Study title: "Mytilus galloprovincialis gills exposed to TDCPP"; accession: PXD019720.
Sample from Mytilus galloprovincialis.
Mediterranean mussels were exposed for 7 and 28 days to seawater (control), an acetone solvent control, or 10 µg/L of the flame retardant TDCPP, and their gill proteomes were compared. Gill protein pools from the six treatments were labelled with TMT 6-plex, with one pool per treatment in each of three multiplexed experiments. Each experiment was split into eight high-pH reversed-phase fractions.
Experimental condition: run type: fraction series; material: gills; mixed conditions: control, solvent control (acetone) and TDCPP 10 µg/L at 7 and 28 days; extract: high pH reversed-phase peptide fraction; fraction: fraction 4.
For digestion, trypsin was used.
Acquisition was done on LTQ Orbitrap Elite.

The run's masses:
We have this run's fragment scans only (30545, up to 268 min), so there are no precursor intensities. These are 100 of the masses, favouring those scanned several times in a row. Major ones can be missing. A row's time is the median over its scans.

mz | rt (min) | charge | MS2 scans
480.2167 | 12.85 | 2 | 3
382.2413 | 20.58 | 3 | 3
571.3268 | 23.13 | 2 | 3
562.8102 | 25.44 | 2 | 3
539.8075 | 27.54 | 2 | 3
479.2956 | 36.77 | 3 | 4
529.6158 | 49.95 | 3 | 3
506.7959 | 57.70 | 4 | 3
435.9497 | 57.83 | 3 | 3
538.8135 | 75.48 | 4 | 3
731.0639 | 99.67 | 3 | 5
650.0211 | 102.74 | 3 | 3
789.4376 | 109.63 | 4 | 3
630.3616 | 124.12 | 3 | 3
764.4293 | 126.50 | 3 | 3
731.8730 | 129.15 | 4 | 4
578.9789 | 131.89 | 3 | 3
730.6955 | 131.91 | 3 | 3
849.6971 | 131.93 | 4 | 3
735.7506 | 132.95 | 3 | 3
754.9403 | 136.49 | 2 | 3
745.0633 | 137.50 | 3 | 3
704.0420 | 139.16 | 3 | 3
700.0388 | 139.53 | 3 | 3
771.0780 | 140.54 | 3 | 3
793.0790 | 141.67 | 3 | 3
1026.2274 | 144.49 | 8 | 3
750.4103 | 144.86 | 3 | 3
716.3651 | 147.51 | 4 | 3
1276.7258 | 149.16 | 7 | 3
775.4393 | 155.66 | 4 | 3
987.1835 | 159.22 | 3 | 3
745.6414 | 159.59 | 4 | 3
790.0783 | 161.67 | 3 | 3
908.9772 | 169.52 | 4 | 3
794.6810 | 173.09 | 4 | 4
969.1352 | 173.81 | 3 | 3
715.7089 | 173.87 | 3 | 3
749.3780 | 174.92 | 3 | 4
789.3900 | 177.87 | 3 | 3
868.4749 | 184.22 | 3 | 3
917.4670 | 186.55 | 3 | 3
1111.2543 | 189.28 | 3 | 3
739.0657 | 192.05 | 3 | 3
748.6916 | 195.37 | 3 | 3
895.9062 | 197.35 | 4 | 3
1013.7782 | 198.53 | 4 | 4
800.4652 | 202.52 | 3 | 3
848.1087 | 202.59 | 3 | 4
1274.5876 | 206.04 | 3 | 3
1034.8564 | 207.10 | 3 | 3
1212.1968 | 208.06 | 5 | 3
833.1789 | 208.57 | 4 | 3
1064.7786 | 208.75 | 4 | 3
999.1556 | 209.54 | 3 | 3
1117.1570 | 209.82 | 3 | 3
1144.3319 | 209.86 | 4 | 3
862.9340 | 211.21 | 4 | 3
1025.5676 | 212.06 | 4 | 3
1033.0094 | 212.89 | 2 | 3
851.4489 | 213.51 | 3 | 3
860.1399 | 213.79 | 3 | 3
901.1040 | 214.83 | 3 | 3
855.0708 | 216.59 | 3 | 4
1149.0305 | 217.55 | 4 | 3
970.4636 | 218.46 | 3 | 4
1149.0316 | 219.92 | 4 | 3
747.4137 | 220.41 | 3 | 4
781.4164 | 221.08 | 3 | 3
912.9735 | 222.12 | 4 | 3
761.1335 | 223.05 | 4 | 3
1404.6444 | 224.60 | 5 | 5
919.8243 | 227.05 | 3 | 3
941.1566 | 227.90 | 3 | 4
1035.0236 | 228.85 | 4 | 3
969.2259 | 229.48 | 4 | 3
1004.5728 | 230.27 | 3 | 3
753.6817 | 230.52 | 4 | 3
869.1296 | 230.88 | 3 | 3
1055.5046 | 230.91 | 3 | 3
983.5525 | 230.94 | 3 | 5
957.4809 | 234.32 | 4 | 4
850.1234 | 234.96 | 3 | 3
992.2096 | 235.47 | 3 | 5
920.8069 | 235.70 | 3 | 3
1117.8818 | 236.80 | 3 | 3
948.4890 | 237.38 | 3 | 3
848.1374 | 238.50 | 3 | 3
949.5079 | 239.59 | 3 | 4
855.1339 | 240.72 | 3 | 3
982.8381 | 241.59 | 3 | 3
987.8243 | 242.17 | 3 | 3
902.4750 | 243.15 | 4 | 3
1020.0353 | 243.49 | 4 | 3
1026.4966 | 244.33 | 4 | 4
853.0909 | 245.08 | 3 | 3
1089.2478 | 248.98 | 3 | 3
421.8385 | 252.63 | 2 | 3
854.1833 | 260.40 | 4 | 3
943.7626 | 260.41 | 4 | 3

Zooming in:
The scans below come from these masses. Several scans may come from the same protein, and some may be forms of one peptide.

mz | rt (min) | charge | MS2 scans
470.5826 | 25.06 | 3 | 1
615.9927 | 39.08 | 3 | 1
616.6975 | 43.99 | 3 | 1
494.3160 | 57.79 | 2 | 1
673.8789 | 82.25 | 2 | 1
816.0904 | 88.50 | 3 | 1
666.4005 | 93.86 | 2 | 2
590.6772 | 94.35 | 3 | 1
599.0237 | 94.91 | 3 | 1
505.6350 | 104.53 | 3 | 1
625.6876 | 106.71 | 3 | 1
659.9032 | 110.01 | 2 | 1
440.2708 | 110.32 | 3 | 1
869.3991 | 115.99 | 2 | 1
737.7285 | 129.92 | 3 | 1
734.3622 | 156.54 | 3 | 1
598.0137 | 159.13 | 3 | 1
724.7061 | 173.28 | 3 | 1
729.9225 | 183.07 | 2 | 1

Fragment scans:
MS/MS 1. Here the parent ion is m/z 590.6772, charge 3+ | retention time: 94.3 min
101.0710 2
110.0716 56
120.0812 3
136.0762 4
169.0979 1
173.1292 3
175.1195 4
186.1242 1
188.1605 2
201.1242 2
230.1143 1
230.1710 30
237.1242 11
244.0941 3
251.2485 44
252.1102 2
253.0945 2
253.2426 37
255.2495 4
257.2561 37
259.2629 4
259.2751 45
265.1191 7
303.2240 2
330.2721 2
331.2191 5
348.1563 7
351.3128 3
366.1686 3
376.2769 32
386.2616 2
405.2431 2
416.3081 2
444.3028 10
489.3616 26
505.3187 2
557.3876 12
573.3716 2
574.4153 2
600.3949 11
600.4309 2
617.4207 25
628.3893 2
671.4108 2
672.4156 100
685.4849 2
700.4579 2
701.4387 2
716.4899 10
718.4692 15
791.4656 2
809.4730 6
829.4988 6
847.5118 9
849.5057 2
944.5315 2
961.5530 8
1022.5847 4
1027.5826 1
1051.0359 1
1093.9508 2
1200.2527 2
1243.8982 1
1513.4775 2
What it could be: {"(tmt)-TLLDHNETQLK(tmt)": "very high"}
Source protein: EF-hand domain-containing protein (MGAL_10B021726, A0A8B6FAA7)
Assignments:
- 672.4156: b4+
- 110.0716: imm. H
- 376.2769: y1+
- 230.1710: cleaved tag
- 489.3616: y2+
- 617.4207: y3+
- 718.4692: y4+
- 557.3876: b3+
- 600.3949: y3-NH3+
- 444.3028: b2+
- 847.5118: y5+
- 961.5530: y6+
- 809.4730: b5+
- 829.4988: y5-H2O+
- 331.2191: b1+
- 244.0941: internal-NE
- 253.0945: internal-DH
- 944.5315: y6-NH3+
- 416.3081: a2+
- 252.1102: internal-HN
- 101.0710: imm. Q
- 303.2240: a1+
- 701.4387: y4-NH3+
- 700.4579: y4-H2O+
- 405.2431: b5++
- 791.4656: b5-H2O+
- 230.1143: internal-TQ

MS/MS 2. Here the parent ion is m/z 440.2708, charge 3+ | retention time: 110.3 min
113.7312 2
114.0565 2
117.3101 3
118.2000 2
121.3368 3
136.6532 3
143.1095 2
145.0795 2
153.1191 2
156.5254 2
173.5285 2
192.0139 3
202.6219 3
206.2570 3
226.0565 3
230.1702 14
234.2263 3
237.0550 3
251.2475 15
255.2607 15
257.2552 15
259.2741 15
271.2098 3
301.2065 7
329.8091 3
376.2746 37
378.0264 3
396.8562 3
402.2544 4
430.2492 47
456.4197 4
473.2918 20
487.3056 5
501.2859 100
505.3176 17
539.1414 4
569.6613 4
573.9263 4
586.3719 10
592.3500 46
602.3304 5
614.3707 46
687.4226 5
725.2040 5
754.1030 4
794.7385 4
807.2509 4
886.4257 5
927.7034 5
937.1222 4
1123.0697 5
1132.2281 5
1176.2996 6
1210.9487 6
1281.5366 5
What it could be: {"(tmt)-AEALLSEK(tmt)": "very high"}
Source protein: Insulin-like growth factor 2 mRNA-binding protein 1 (MGAL_10B074132, A0A8B6DGX5)
Assignments:
- 501.2859: b3+
- 430.2492: b2+
- 614.3707: b4+
- 592.3500: y3+
- 376.2746: y1+
- 473.2918: a3+
- 505.3176: y2+
- 230.1702: cleaved tag
- 586.3719: a4+
- 301.2065: b1+
- 687.4226: y4-H2O+
- 487.3056: y2-H2O+
- 402.2544: a2+

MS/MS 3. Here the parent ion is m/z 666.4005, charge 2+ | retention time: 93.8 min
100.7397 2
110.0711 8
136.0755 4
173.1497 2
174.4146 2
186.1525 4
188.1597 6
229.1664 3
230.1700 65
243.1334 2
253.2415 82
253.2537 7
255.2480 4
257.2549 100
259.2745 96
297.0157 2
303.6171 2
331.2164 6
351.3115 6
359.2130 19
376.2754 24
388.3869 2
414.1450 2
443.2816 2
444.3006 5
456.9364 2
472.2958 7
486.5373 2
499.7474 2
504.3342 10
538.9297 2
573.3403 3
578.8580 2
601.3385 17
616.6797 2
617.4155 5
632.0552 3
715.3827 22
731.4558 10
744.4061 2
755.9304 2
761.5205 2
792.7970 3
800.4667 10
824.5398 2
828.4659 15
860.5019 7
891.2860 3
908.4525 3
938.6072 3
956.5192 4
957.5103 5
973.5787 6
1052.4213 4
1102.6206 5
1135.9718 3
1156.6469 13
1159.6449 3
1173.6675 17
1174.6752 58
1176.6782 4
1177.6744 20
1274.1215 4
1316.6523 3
What it could be: {"(tmt)-ELENLQK(tmt)": "high", "(tmt)-EIENLQK(tmt)": "very low"}
Source protein: Uncharacterized protein (MGAL_10B092229A, A0A8B6EB79)
Assignments (first sequence):
- 230.1700: cleaved tag
- 376.2754: y1+
- 715.3827: b4+
- 359.2130: b1+
- 601.3385: b3+
- 828.4659: b5+
- 800.4667: a5+
- 731.4558: y4+
- 504.3342: y2+
- 472.2958: b2+
- 860.5019: y5+
- 331.2164: a1+
- 973.5787: y6+
- 444.3006: a2+
- 617.4155: y3+
- 956.5192: b6+
- 573.3403: a3+

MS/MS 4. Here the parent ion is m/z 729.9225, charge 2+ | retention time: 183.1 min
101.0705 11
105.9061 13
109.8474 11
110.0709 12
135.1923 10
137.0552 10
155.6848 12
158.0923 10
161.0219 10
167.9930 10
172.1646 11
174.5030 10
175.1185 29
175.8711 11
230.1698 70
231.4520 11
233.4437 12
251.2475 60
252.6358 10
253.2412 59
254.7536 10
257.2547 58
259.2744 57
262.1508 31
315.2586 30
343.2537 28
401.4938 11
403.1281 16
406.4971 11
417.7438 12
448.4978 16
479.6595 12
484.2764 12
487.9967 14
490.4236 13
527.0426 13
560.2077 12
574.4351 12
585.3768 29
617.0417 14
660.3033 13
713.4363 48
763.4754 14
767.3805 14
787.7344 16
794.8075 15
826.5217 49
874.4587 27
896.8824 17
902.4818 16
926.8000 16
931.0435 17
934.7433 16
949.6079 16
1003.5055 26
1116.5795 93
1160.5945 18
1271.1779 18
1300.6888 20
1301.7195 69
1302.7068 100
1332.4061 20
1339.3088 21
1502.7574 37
What it could be: {"(tmt)-ILEQLLEESR": "very high"}
Source protein: Cilia- and flagella-associated protein 53 (MGAL_10B045798, A0A8B6BL13)
Assignments:
- 1116.5795: y9+
- 230.1698: cleaved tag
- 826.5217: b5+
- 713.4363: b4+
- 262.1508: y2+
- 315.2586: a1+
- 585.3768: b3+
- 175.1185: y1+
- 343.2537: b1+
- 874.4587: y7+
- 1003.5055: y8+
- 484.2764: internal-LEQL
- 101.0705: imm. Q
- 158.0923: y1-NH3+

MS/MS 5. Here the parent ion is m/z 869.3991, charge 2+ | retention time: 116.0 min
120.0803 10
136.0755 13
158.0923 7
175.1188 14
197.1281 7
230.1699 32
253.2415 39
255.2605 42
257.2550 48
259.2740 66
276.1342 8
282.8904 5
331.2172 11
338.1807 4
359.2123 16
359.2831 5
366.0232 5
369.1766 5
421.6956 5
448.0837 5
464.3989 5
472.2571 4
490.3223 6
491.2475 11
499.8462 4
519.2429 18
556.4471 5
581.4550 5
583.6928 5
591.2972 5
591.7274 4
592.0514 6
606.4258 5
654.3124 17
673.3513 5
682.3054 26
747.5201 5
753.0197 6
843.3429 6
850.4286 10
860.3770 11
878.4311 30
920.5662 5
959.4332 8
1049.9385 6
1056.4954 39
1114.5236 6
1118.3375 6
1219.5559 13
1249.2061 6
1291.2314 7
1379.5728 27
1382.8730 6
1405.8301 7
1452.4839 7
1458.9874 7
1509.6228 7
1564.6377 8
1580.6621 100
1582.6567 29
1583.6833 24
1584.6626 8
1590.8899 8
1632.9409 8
What it could be: {"(tmt)-EC(cam)YPVFQC(cam)SYR": "very high"}
Source protein: Uncharacterized protein (MGAL_10B007154, A0A8B6E653)
Assignments:
- 1056.4954: y8+
- 230.1699: cleaved tag
- 878.4311: b5+
- 1379.5728: y10+
- 682.3054: b3+
- 519.2429: b2+
- 654.3124: a3+
- 359.2123: b1+
- 175.1188: y1+
- 1219.5559: y9+
- 136.0755: imm. Y
- 491.2475: a2+
- 331.2172: a1+
- 860.3770: y6+
- 850.4286: a5+
- 120.0803: imm. F
- 959.4332: y7+
- 158.0923: y1-NH3+
- 843.3429: y6-NH3+
- 472.2571: internal-PVFQ
- 338.1807: y2+

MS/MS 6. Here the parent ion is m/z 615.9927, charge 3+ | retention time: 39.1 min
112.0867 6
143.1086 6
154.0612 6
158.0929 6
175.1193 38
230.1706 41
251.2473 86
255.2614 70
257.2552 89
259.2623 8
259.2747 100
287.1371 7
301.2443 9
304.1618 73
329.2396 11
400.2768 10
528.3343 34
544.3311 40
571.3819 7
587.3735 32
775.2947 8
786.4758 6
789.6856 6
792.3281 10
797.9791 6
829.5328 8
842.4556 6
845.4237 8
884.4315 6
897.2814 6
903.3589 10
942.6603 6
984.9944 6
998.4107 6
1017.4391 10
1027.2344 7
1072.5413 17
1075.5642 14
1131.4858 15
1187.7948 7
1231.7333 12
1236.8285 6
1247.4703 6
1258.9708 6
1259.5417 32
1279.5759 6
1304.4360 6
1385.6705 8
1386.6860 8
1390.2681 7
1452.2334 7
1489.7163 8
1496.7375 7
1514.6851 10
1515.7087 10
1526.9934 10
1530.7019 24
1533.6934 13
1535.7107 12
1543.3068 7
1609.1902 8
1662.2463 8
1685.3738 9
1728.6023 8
What it could be: {"(tmt)-K(tmt)QGGPQNQMDER": "very high"}
Source protein: Insulin-like growth factor 2 mRNA-binding protein 1 (MGAL_10B074132, A0A8B6DGX5)
Assignments:
- 304.1618: y2+
- 230.1706: cleaved tag
- 175.1193: y1+
- 1259.5417: y11+
- 1131.4858: y10+
- 903.3589: y7-NH3+
- 1017.4391: y8+
- 792.3281: y6+
- 829.5328: b4+
- 775.2947: y6-NH3+
- 287.1371: y2-NH3+
- 112.0867: imm. R-NH3
- 158.0929: y1-NH3+

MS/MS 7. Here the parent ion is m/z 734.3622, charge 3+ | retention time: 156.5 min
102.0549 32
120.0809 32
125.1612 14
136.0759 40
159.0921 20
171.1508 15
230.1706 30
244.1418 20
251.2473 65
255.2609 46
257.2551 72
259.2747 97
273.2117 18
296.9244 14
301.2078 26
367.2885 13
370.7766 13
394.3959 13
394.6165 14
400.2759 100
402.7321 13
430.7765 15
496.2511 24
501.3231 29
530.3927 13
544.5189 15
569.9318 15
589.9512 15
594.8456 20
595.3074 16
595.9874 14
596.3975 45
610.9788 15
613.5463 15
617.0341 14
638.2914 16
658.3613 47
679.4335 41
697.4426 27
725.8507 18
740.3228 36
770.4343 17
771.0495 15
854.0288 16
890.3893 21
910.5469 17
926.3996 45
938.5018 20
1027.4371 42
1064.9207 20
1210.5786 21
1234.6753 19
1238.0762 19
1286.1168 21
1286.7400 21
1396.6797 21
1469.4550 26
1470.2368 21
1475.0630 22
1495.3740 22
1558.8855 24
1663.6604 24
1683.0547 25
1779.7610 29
What it could be: {"(tmt)-AVPVTEANYTWEDFSSR": "very high"}
Source protein: Uncharacterized protein (AM593_08280, A0A3L5TT80)
Assignments:
- 400.2759: b2+
- 926.3996: y7+
- 596.3975: b4+
- 679.4335: b5-H2O+
- 136.0759: imm. Y
- 740.3228: y6+
- 120.0809: imm. F
- 102.0549: imm. E
- 230.1706: cleaved tag
- 697.4426: b5+
- 301.2078: b1+
- 496.2511: y4+
- 244.1418: y2-H2O+
- 159.0921: imm. W
- 273.2117: a1+

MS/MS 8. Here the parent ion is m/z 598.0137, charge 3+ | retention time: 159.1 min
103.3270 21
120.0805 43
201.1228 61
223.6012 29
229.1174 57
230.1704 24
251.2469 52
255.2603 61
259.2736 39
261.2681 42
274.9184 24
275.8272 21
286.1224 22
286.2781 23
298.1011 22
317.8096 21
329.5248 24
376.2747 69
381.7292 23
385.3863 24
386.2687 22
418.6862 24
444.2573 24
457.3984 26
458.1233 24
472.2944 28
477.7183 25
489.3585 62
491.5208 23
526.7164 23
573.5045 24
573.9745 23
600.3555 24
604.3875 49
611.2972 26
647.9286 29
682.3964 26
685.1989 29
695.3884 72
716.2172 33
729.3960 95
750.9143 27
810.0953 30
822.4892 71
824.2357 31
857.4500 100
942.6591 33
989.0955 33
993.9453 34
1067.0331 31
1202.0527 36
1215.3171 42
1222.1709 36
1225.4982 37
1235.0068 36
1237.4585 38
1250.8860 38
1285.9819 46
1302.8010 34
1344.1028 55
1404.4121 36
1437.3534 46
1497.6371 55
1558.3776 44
What it could be: {"(tmt)-LEQEQLAFDLK(tmt)": "very high"}
Source protein: Cilia- and flagella-associated protein 53 (MGAL_10B045798, A0A8B6BL13)
Assignments:
- 857.4500: b5+
- 729.3960: b4+
- 822.4892: y5+
- 376.2747: y1+
- 489.3585: y2+
- 604.3875: y3+
- 120.0805: imm. F
- 472.2944: b2+
- 600.3555: b3+
- 230.1704: cleaved tag

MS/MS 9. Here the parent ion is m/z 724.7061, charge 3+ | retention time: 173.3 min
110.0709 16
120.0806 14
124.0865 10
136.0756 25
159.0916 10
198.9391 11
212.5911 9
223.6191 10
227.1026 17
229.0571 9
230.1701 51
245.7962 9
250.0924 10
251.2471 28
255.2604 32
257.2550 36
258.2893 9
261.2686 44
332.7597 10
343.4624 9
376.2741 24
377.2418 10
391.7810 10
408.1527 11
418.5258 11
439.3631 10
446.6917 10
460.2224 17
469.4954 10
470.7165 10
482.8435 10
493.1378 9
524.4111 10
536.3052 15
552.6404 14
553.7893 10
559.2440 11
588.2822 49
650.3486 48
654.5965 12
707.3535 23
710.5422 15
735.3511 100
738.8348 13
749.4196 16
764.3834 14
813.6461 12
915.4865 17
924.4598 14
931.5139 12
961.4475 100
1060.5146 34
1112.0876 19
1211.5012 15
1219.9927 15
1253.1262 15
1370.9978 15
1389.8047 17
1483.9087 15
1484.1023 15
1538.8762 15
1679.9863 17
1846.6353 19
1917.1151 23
What it could be: {"(tmt)-DDQFPEVLSYVNC(cam)K(tmt)": "very high"}
Source protein: Uncharacterized protein (MGAL_10B086156, A0A8B6H4B7)
Assignments:
- 735.3511: b4+
- 961.4475: b6+
- 230.1701: cleaved tag
- 588.2822: b3+
- 650.3486: y3+
- 1060.5146: b7+
- 136.0756: imm. Y
- 376.2741: y1+
- 707.3535: a4+
- 460.2224: b2+
- 749.4196: y4+
- 536.3052: y2+
- 120.0806: imm. F

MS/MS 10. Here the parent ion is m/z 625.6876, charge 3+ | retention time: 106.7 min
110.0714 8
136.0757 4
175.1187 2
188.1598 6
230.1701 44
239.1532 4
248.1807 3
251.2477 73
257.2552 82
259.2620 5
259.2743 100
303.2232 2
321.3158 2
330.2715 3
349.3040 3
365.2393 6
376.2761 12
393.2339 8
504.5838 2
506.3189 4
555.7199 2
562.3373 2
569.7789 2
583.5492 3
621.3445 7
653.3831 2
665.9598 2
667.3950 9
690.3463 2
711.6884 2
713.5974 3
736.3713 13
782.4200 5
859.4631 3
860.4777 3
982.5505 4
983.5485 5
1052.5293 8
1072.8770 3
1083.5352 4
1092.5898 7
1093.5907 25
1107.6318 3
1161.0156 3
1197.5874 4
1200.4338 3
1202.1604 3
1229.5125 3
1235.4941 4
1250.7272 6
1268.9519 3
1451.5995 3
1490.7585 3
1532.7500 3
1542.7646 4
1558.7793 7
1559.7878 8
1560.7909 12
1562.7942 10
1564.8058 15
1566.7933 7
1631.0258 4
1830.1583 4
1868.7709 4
What it could be: {"(tmt)-YLDDK(tmt)DSGFK(tmt)": "high"}
Source protein: alpha-L-fucosidase (MGAL_10B017145, A0A8B6GG04)
Assignments:
- 230.1701: cleaved tag
- 736.3713: b4+
- 376.2761: y1+
- 667.3950: y4+
- 393.2339: b1+
- 621.3445: b3+
- 365.2393: a1+
- 782.4200: y5+
- 506.3189: b2+
- 136.0757: imm. Y

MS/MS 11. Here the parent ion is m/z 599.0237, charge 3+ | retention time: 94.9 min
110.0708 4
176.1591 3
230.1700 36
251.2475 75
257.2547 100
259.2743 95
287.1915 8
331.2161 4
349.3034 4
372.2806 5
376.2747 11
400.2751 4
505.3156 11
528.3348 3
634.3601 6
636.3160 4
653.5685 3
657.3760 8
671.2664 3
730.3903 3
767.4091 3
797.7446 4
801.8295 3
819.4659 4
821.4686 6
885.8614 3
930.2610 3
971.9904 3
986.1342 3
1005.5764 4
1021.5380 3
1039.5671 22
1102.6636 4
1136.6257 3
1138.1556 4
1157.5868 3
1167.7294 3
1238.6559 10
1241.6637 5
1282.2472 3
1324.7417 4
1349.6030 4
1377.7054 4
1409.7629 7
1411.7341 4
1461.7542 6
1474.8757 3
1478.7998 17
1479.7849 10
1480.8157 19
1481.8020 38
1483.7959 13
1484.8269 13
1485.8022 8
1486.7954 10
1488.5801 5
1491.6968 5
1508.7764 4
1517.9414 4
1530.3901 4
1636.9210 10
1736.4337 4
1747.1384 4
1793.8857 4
What it could be: {"(tmt)-GIAGEFK(tmt)EEK(tmt)": "high"}
Source protein: Splicing factor U2AF subunit (MGAL_10B034393, A0A8B6BYF1)
Assignments:
- 230.1700: cleaved tag
- 376.2747: y1+
- 505.3156: y2+
- 287.1915: b1+
- 657.3760: b5+
- 634.3601: y3+
- 372.2806: a2+
- 400.2751: b2+
- 1324.7417: y7+
- 528.3348: b4+

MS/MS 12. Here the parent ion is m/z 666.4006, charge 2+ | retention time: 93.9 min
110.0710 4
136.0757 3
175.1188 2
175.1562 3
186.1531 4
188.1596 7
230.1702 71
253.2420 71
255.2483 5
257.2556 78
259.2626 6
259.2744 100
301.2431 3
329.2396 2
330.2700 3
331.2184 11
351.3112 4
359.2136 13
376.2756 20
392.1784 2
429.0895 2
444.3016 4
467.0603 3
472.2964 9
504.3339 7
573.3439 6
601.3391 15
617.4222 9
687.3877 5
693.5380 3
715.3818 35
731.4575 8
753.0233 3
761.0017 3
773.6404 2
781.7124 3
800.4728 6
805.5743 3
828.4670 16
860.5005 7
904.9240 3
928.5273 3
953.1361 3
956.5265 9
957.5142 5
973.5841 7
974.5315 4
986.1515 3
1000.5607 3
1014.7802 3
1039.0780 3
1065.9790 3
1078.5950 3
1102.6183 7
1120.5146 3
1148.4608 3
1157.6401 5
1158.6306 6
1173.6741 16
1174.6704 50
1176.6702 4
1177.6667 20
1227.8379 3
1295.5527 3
Same precursor as scan 3 and at about the same time. Recurring here: scan 3's b5+, b6+, y1+, y2+, y3+, y4+, y5+ and y6+.
What it could be: {"(tmt)-ELENLQK(tmt)": "high", "(tmt)-EIENLQK(tmt)": "very low"}
Source protein: Uncharacterized protein (MGAL_10B092229A, A0A8B6EB79)
Assignments (first sequence):
- 230.1702: cleaved tag
- 715.3818: b4+
- 376.2756: y1+
- 828.4670: b5+
- 601.3391: b3+
- 359.2136: b1+
- 331.2184: a1+
- 617.4222: y3+
- 472.2964: b2+
- 956.5265: b6+
- 731.4575: y4+
- 504.3339: y2+
- 860.5005: y5+
- 973.5841: y6+
- 573.3439: a3+
- 800.4728: a5+
- 687.3877: a4+
- 444.3016: a2+
- 928.5273: a6+

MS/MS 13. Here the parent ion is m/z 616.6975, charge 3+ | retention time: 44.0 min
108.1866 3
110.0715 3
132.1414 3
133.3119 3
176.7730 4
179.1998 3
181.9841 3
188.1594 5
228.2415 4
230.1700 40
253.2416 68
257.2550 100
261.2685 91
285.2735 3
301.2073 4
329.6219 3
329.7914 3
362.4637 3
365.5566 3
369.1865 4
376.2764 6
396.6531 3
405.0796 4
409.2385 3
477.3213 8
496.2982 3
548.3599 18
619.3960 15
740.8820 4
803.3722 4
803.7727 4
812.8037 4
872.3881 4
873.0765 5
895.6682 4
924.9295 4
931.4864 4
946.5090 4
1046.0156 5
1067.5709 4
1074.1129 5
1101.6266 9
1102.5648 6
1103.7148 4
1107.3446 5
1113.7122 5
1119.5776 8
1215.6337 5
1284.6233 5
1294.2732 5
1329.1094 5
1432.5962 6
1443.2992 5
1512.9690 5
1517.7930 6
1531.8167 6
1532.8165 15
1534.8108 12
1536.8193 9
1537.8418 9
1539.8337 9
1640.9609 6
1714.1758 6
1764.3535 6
What it could be: {"(tmt)-AAK(tmt)EENQAATK(tmt)": "high"}
Source protein: Doublecortin domain-containing protein (MGAL_10B071008, A0A8B6FSL6)
Assignments:
- 230.1700: cleaved tag
- 548.3599: y3+
- 619.3960: y4+
- 1101.6266: b6+
- 477.3213: y2+
- 1119.5776: y8+
- 1102.5648: y8-NH3+
- 376.2764: y1+
- 301.2073: b1+

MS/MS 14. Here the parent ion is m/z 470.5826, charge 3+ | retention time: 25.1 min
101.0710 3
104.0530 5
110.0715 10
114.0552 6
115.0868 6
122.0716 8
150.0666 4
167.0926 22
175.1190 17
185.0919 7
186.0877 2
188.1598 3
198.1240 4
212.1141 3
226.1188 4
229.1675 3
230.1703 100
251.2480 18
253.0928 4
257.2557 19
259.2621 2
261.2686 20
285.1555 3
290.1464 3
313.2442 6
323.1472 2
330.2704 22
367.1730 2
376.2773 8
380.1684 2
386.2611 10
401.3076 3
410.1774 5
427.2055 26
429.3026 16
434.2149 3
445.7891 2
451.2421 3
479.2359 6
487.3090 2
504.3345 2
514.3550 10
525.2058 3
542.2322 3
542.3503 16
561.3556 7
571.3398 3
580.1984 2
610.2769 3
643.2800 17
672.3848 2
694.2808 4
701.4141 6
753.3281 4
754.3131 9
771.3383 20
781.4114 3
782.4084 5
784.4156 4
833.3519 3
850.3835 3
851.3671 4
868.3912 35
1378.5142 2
What it could be: {"(ac)-AAK(tmt)PQTDHDR": "very high"}
Source protein: Alpha-1,4 glucan phosphorylase (MGAL_10B047227, A0A8B6CW94)
Assignments:
- 230.1703: cleaved tag
- 868.3912: y7+
- 427.2055: y3+
- 771.3383: y6+
- 643.2800: y5+
- 175.1190: y1+
- 542.3503: b3+
- 514.3550: a3+
- 110.0715: imm. H
- 754.3131: y6-NH3+
- 185.0919: b2+
- 114.0552: b1+
- 410.1774: y3-NH3+
- 694.2808: internal-PQTDHD
- 851.3671: y7-NH3+
- 753.3281: y6-H2O+
- 542.2322: y4+
- 290.1464: y2+
- 525.2058: y4-NH3+
- 850.3835: y7-H2O+
- 101.0710: imm. Q

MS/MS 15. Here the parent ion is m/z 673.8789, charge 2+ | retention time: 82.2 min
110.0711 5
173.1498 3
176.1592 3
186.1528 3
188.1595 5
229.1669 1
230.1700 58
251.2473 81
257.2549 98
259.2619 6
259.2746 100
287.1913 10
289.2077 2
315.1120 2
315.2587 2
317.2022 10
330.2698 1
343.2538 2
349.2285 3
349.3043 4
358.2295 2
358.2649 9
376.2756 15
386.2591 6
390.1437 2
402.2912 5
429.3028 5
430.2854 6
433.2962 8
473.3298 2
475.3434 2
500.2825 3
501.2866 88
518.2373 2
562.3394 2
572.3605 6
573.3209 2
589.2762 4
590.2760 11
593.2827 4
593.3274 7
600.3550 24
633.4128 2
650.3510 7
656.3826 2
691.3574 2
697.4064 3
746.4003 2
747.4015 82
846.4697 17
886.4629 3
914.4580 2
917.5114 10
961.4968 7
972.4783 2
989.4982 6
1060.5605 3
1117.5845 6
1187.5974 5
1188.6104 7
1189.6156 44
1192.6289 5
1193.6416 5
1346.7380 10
What it could be: {"(tmt)-GVDVPGC(cam)GK(tmt)": "very high"}
Source protein: Splicing factor U2AF subunit (MGAL_10B034393, A0A8B6BYF1)
Assignments:
- 501.2866: b3+
- 747.4015: y5+
- 230.1700: cleaved tag
- 600.3550: b4+
- 846.4697: y6+
- 376.2756: y1+
- 287.1913: b1+
- 358.2649: a2+
- 433.2962: y2+
- 593.3274: y3+
- 961.4968: y7+
- 650.3510: y4+
- 572.3605: a4+
- 386.2591: b2+
- 697.4064: b5+
- 886.4629: a7+
- 1060.5605: y8+
- 315.1120: internal-PGC(cam)
- 914.4580: b7+

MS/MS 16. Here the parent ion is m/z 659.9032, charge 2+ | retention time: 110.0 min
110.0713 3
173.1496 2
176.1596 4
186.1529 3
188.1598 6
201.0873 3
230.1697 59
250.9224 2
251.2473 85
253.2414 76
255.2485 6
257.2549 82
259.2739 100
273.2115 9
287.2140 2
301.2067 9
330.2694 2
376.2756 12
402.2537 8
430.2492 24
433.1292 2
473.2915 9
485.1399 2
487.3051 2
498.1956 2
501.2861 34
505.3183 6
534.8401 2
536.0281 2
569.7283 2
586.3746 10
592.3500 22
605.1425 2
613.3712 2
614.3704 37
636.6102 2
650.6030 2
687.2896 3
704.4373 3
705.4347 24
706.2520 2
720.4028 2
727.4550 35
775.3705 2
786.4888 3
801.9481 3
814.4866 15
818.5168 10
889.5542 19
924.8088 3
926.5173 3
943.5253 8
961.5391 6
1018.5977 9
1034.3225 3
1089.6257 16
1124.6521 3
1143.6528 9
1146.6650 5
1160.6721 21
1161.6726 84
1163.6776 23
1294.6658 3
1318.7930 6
The same neutral mass as scan 2, in a different charge state and at about the same time. Recurring here: scan 2's b1+, b2+, b3+, b4+, y1+, y2+ and y3+.
What it could be: {"(tmt)-AEALLSEK(tmt)": "very high"}
Source protein: Insulin-like growth factor 2 mRNA-binding protein 1 (MGAL_10B074132, A0A8B6DGX5)
Assignments:
- 230.1697: cleaved tag
- 614.3704: b4+
- 727.4550: b5+
- 501.2861: b3+
- 705.4347: y4+
- 430.2492: b2+
- 592.3500: y3+
- 889.5542: y6+
- 814.4866: b6+
- 376.2756: y1+
- 818.5168: y5+
- 586.3746: a4+
- 473.2915: a3+
- 1018.5977: y7+
- 301.2067: b1+
- 273.2115: a1+
- 943.5253: b7+
- 402.2537: a2+
- 1318.7930: precursor+
- 505.3183: y2+
- 786.4888: a6+
- 487.3051: y2-H2O+

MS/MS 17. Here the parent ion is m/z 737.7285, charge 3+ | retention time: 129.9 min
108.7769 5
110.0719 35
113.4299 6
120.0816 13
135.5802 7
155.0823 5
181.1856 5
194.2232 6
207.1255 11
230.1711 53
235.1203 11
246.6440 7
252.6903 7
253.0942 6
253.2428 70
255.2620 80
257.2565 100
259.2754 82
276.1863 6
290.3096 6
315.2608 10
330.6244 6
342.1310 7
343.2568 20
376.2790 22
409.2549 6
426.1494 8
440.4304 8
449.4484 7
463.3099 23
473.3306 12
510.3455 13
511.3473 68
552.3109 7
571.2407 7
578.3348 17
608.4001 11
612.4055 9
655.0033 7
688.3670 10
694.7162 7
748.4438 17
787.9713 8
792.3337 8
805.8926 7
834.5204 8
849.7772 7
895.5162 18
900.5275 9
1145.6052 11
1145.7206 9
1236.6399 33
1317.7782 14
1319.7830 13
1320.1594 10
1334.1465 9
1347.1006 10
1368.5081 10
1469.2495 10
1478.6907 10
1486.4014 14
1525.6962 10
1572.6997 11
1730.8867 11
What it could be: {"(tmt)-LPAPHETPEDFGLDSK(tmt)": "very high"}
Source protein: Alpha-1,4 glucan phosphorylase (MGAL_10B047227, A0A8B6CW94)
Assignments:
- 511.3473: b3+
- 230.1711: cleaved tag
- 110.0719: imm. H
- 1236.6399: y9+
- 463.3099: y2+
- 376.2790: y1+
- 343.2568: b1+
- 895.5162: y6+
- 748.4438: y5+
- 578.3348: y3+
- 120.0816: imm. F
- 608.4001: b4+
- 315.2608: a1+
- 342.1310: internal-PED

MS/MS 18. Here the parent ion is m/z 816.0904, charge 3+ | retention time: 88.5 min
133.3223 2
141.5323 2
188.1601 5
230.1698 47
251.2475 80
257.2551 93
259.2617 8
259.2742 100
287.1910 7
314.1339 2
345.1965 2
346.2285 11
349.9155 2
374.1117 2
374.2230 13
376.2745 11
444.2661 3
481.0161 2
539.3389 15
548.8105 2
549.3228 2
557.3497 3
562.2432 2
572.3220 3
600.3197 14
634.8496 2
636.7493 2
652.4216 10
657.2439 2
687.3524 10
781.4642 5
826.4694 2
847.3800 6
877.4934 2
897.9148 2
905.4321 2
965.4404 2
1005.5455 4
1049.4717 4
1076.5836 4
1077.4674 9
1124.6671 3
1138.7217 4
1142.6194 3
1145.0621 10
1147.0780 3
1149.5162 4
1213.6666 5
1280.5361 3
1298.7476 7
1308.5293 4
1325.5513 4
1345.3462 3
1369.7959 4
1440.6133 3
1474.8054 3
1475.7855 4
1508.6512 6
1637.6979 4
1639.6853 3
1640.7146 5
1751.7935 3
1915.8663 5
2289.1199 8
What it could be: {"(tmt)-GSPESC(cam)TEAC(cam)K(tmt)EIYK(tmt)": "very high"}
Source protein: Insulin-like growth factor 2 mRNA-binding protein 1 (MGAL_10B074132, A0A8B6DGX5)
Assignments:
- 230.1698: cleaved tag
- 539.3389: y2+
- 600.3197: b4+
- 374.2230: b2+
- 346.2285: a2+
- 376.2745: y1+
- 652.4216: y3+
- 687.3524: b5+
- 1077.4674: b8+
- 287.1910: b1+
- 1298.7476: y6+
- 847.3800: b6+
- 781.4642: y4+
- 1369.7959: y7+
- 1138.7217: y5+
- 1049.4717: a8+
- 1308.5293: b10+
- 572.3220: a4+
- 1280.5361: a10+
- 314.1339: internal-SPE
- 897.9148: b12++

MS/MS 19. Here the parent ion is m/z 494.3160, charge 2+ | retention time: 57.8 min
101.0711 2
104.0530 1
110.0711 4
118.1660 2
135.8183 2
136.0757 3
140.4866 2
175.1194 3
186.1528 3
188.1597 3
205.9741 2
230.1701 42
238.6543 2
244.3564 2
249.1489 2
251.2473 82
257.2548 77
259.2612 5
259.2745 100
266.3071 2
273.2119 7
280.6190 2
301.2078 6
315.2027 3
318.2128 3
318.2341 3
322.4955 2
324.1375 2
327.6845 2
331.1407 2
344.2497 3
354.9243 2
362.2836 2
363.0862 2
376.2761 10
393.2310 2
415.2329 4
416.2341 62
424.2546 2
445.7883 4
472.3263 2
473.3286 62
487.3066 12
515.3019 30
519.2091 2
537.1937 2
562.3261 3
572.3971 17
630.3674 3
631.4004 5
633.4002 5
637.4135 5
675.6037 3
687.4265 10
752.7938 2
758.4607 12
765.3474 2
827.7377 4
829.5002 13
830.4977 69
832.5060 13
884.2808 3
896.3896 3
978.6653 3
What it could be: no peptide assigned

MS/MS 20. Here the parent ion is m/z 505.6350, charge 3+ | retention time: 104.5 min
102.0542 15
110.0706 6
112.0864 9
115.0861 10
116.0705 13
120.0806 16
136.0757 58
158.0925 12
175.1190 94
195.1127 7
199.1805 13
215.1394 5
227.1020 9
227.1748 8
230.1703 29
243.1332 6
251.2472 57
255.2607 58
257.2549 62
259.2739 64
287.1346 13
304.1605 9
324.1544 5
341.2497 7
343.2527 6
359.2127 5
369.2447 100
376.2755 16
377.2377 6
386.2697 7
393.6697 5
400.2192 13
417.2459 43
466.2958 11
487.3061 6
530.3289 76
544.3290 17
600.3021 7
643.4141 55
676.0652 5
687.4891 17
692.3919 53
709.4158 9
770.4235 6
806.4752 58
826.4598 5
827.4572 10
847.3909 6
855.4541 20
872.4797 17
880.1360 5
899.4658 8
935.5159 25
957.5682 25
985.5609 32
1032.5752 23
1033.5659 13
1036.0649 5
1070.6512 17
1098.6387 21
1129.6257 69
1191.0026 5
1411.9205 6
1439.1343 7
What it could be: {"(tmt)-RPPEYLILER": "very high"}
Source protein: Cilia- and flagella-associated protein 53 (MGAL_10B045798, A0A8B6BL13)
Assignments:
- 175.1190: y1+
- 530.3289: y4+
- 1129.6257: y9+
- 136.0757: imm. Y
- 806.4752: y6+
- 643.4141: y5+
- 692.3919: b4-NH3+
- 417.2459: y3+
- 985.5609: b6+
- 230.1703: cleaved tag
- 935.5159: y7+
- 957.5682: a6+
- 1032.5752: y8+
- 1098.6387: b7+
- 855.4541: b5-NH3+
- 1070.6512: a7+
- 872.4797: b5+
- 102.0542: imm. E
- 199.1805: internal-LI-CO
- 400.2192: y3-NH3+
- 287.1346: y2-NH3+
- 158.0925: y1-NH3+
- 466.2958: b2-NH3+
- 112.0864: imm. R-NH3
- 304.1605: y2+
- 227.1020: internal-PE
- 709.4158: b4+
- 227.1748: internal-LI
- 600.3021: internal-PPEYL
- 386.2697: b1+
- 195.1127: internal-PP
- 243.1332: internal-LE
- 215.1394: internal-LE-CO
- 324.1544: internal-PPE

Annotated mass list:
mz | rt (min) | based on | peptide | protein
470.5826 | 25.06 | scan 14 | (ac)-AAK(tmt)PQTDHDR | Alpha-1,4 glucan phosphorylase (A0A8B6CW94)
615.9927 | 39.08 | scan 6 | (tmt)-K(tmt)QGGPQNQMDER | Insulin-like growth factor 2 mRNA-binding protein 1 (A0A8B6DGX5)
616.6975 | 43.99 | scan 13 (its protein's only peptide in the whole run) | (tmt)-AAK(tmt)EENQAATK(tmt) | Doublecortin domain-containing protein (A0A8B6FSL6) (rests on one peptide)
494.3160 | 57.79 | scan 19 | unknown | -
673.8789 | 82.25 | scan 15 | (tmt)-GVDVPGC(cam)GK(tmt) | Splicing factor U2AF subunit (A0A8B6BYF1)
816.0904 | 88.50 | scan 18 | (tmt)-GSPESC(cam)TEAC(cam)K(tmt)EIYK(tmt) | Insulin-like growth factor 2 mRNA-binding protein 1 (A0A8B6DGX5)
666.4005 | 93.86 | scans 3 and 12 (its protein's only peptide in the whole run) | (tmt)-ELENLQK(tmt) | Uncharacterized protein (A0A8B6EB79) (rests on one peptide)
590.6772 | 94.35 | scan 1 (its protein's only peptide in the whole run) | (tmt)-TLLDHNETQLK(tmt) | EF-hand domain-containing protein (A0A8B6FAA7) (rests on one peptide)
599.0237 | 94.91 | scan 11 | (tmt)-GIAGEFK(tmt)EEK(tmt) | Splicing factor U2AF subunit (A0A8B6BYF1)
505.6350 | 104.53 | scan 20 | (tmt)-RPPEYLILER | Cilia- and flagella-associated protein 53 (A0A8B6BL13)
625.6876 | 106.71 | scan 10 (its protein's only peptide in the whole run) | (tmt)-YLDDK(tmt)DSGFK(tmt) | alpha-L-fucosidase (A0A8B6GG04) (rests on one peptide)
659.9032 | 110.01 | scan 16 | (tmt)-AEALLSEK(tmt) | Insulin-like growth factor 2 mRNA-binding protein 1 (A0A8B6DGX5)
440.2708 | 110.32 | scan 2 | (tmt)-AEALLSEK(tmt) | Insulin-like growth factor 2 mRNA-binding protein 1 (A0A8B6DGX5)
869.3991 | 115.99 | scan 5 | (tmt)-EC(cam)YPVFQC(cam)SYR | Uncharacterized protein (A0A8B6E653)
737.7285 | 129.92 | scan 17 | (tmt)-LPAPHETPEDFGLDSK(tmt) | Alpha-1,4 glucan phosphorylase (A0A8B6CW94)
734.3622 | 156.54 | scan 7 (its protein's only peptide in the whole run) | (tmt)-AVPVTEANYTWEDFSSR | Uncharacterized protein (A0A3L5TT80) (rests on one peptide)
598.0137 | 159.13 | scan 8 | (tmt)-LEQEQLAFDLK(tmt) | Cilia- and flagella-associated protein 53 (A0A8B6BL13)
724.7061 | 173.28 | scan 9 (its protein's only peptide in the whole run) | (tmt)-DDQFPEVLSYVNC(cam)K(tmt) | Uncharacterized protein (A0A8B6H4B7) (rests on one peptide)
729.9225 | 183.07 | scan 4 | (tmt)-ILEQLLEESR | Cilia- and flagella-associated protein 53 (A0A8B6BL13)

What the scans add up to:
- Scans 2, 6, 16 and 18: 3 peptides of Insulin-like growth factor 2 mRNA-binding protein 1 (MGAL_10B074132, A0A8B6DGX5). These scans cover residues 249-263, 339-346 and 469-480 of its 622 residues.
- Scans 4, 8 and 20: 3 peptides of Cilia- and flagella-associated protein 53 (MGAL_10B045798, A0A8B6BL13). These scans cover residues 175-184 and 446-466 of its 657 residues.
- Scans 11 and 15: 2 peptides of Splicing factor U2AF subunit (MGAL_10B034393, A0A8B6BYF1). These scans cover residues 17-26 and 395-403 of its 446 residues.
- Scans 14 and 17: 2 peptides of Alpha-1,4 glucan phosphorylase (MGAL_10B047227, A0A8B6CW94). These scans cover residues 2-11 and 836-851 of its 855 residues.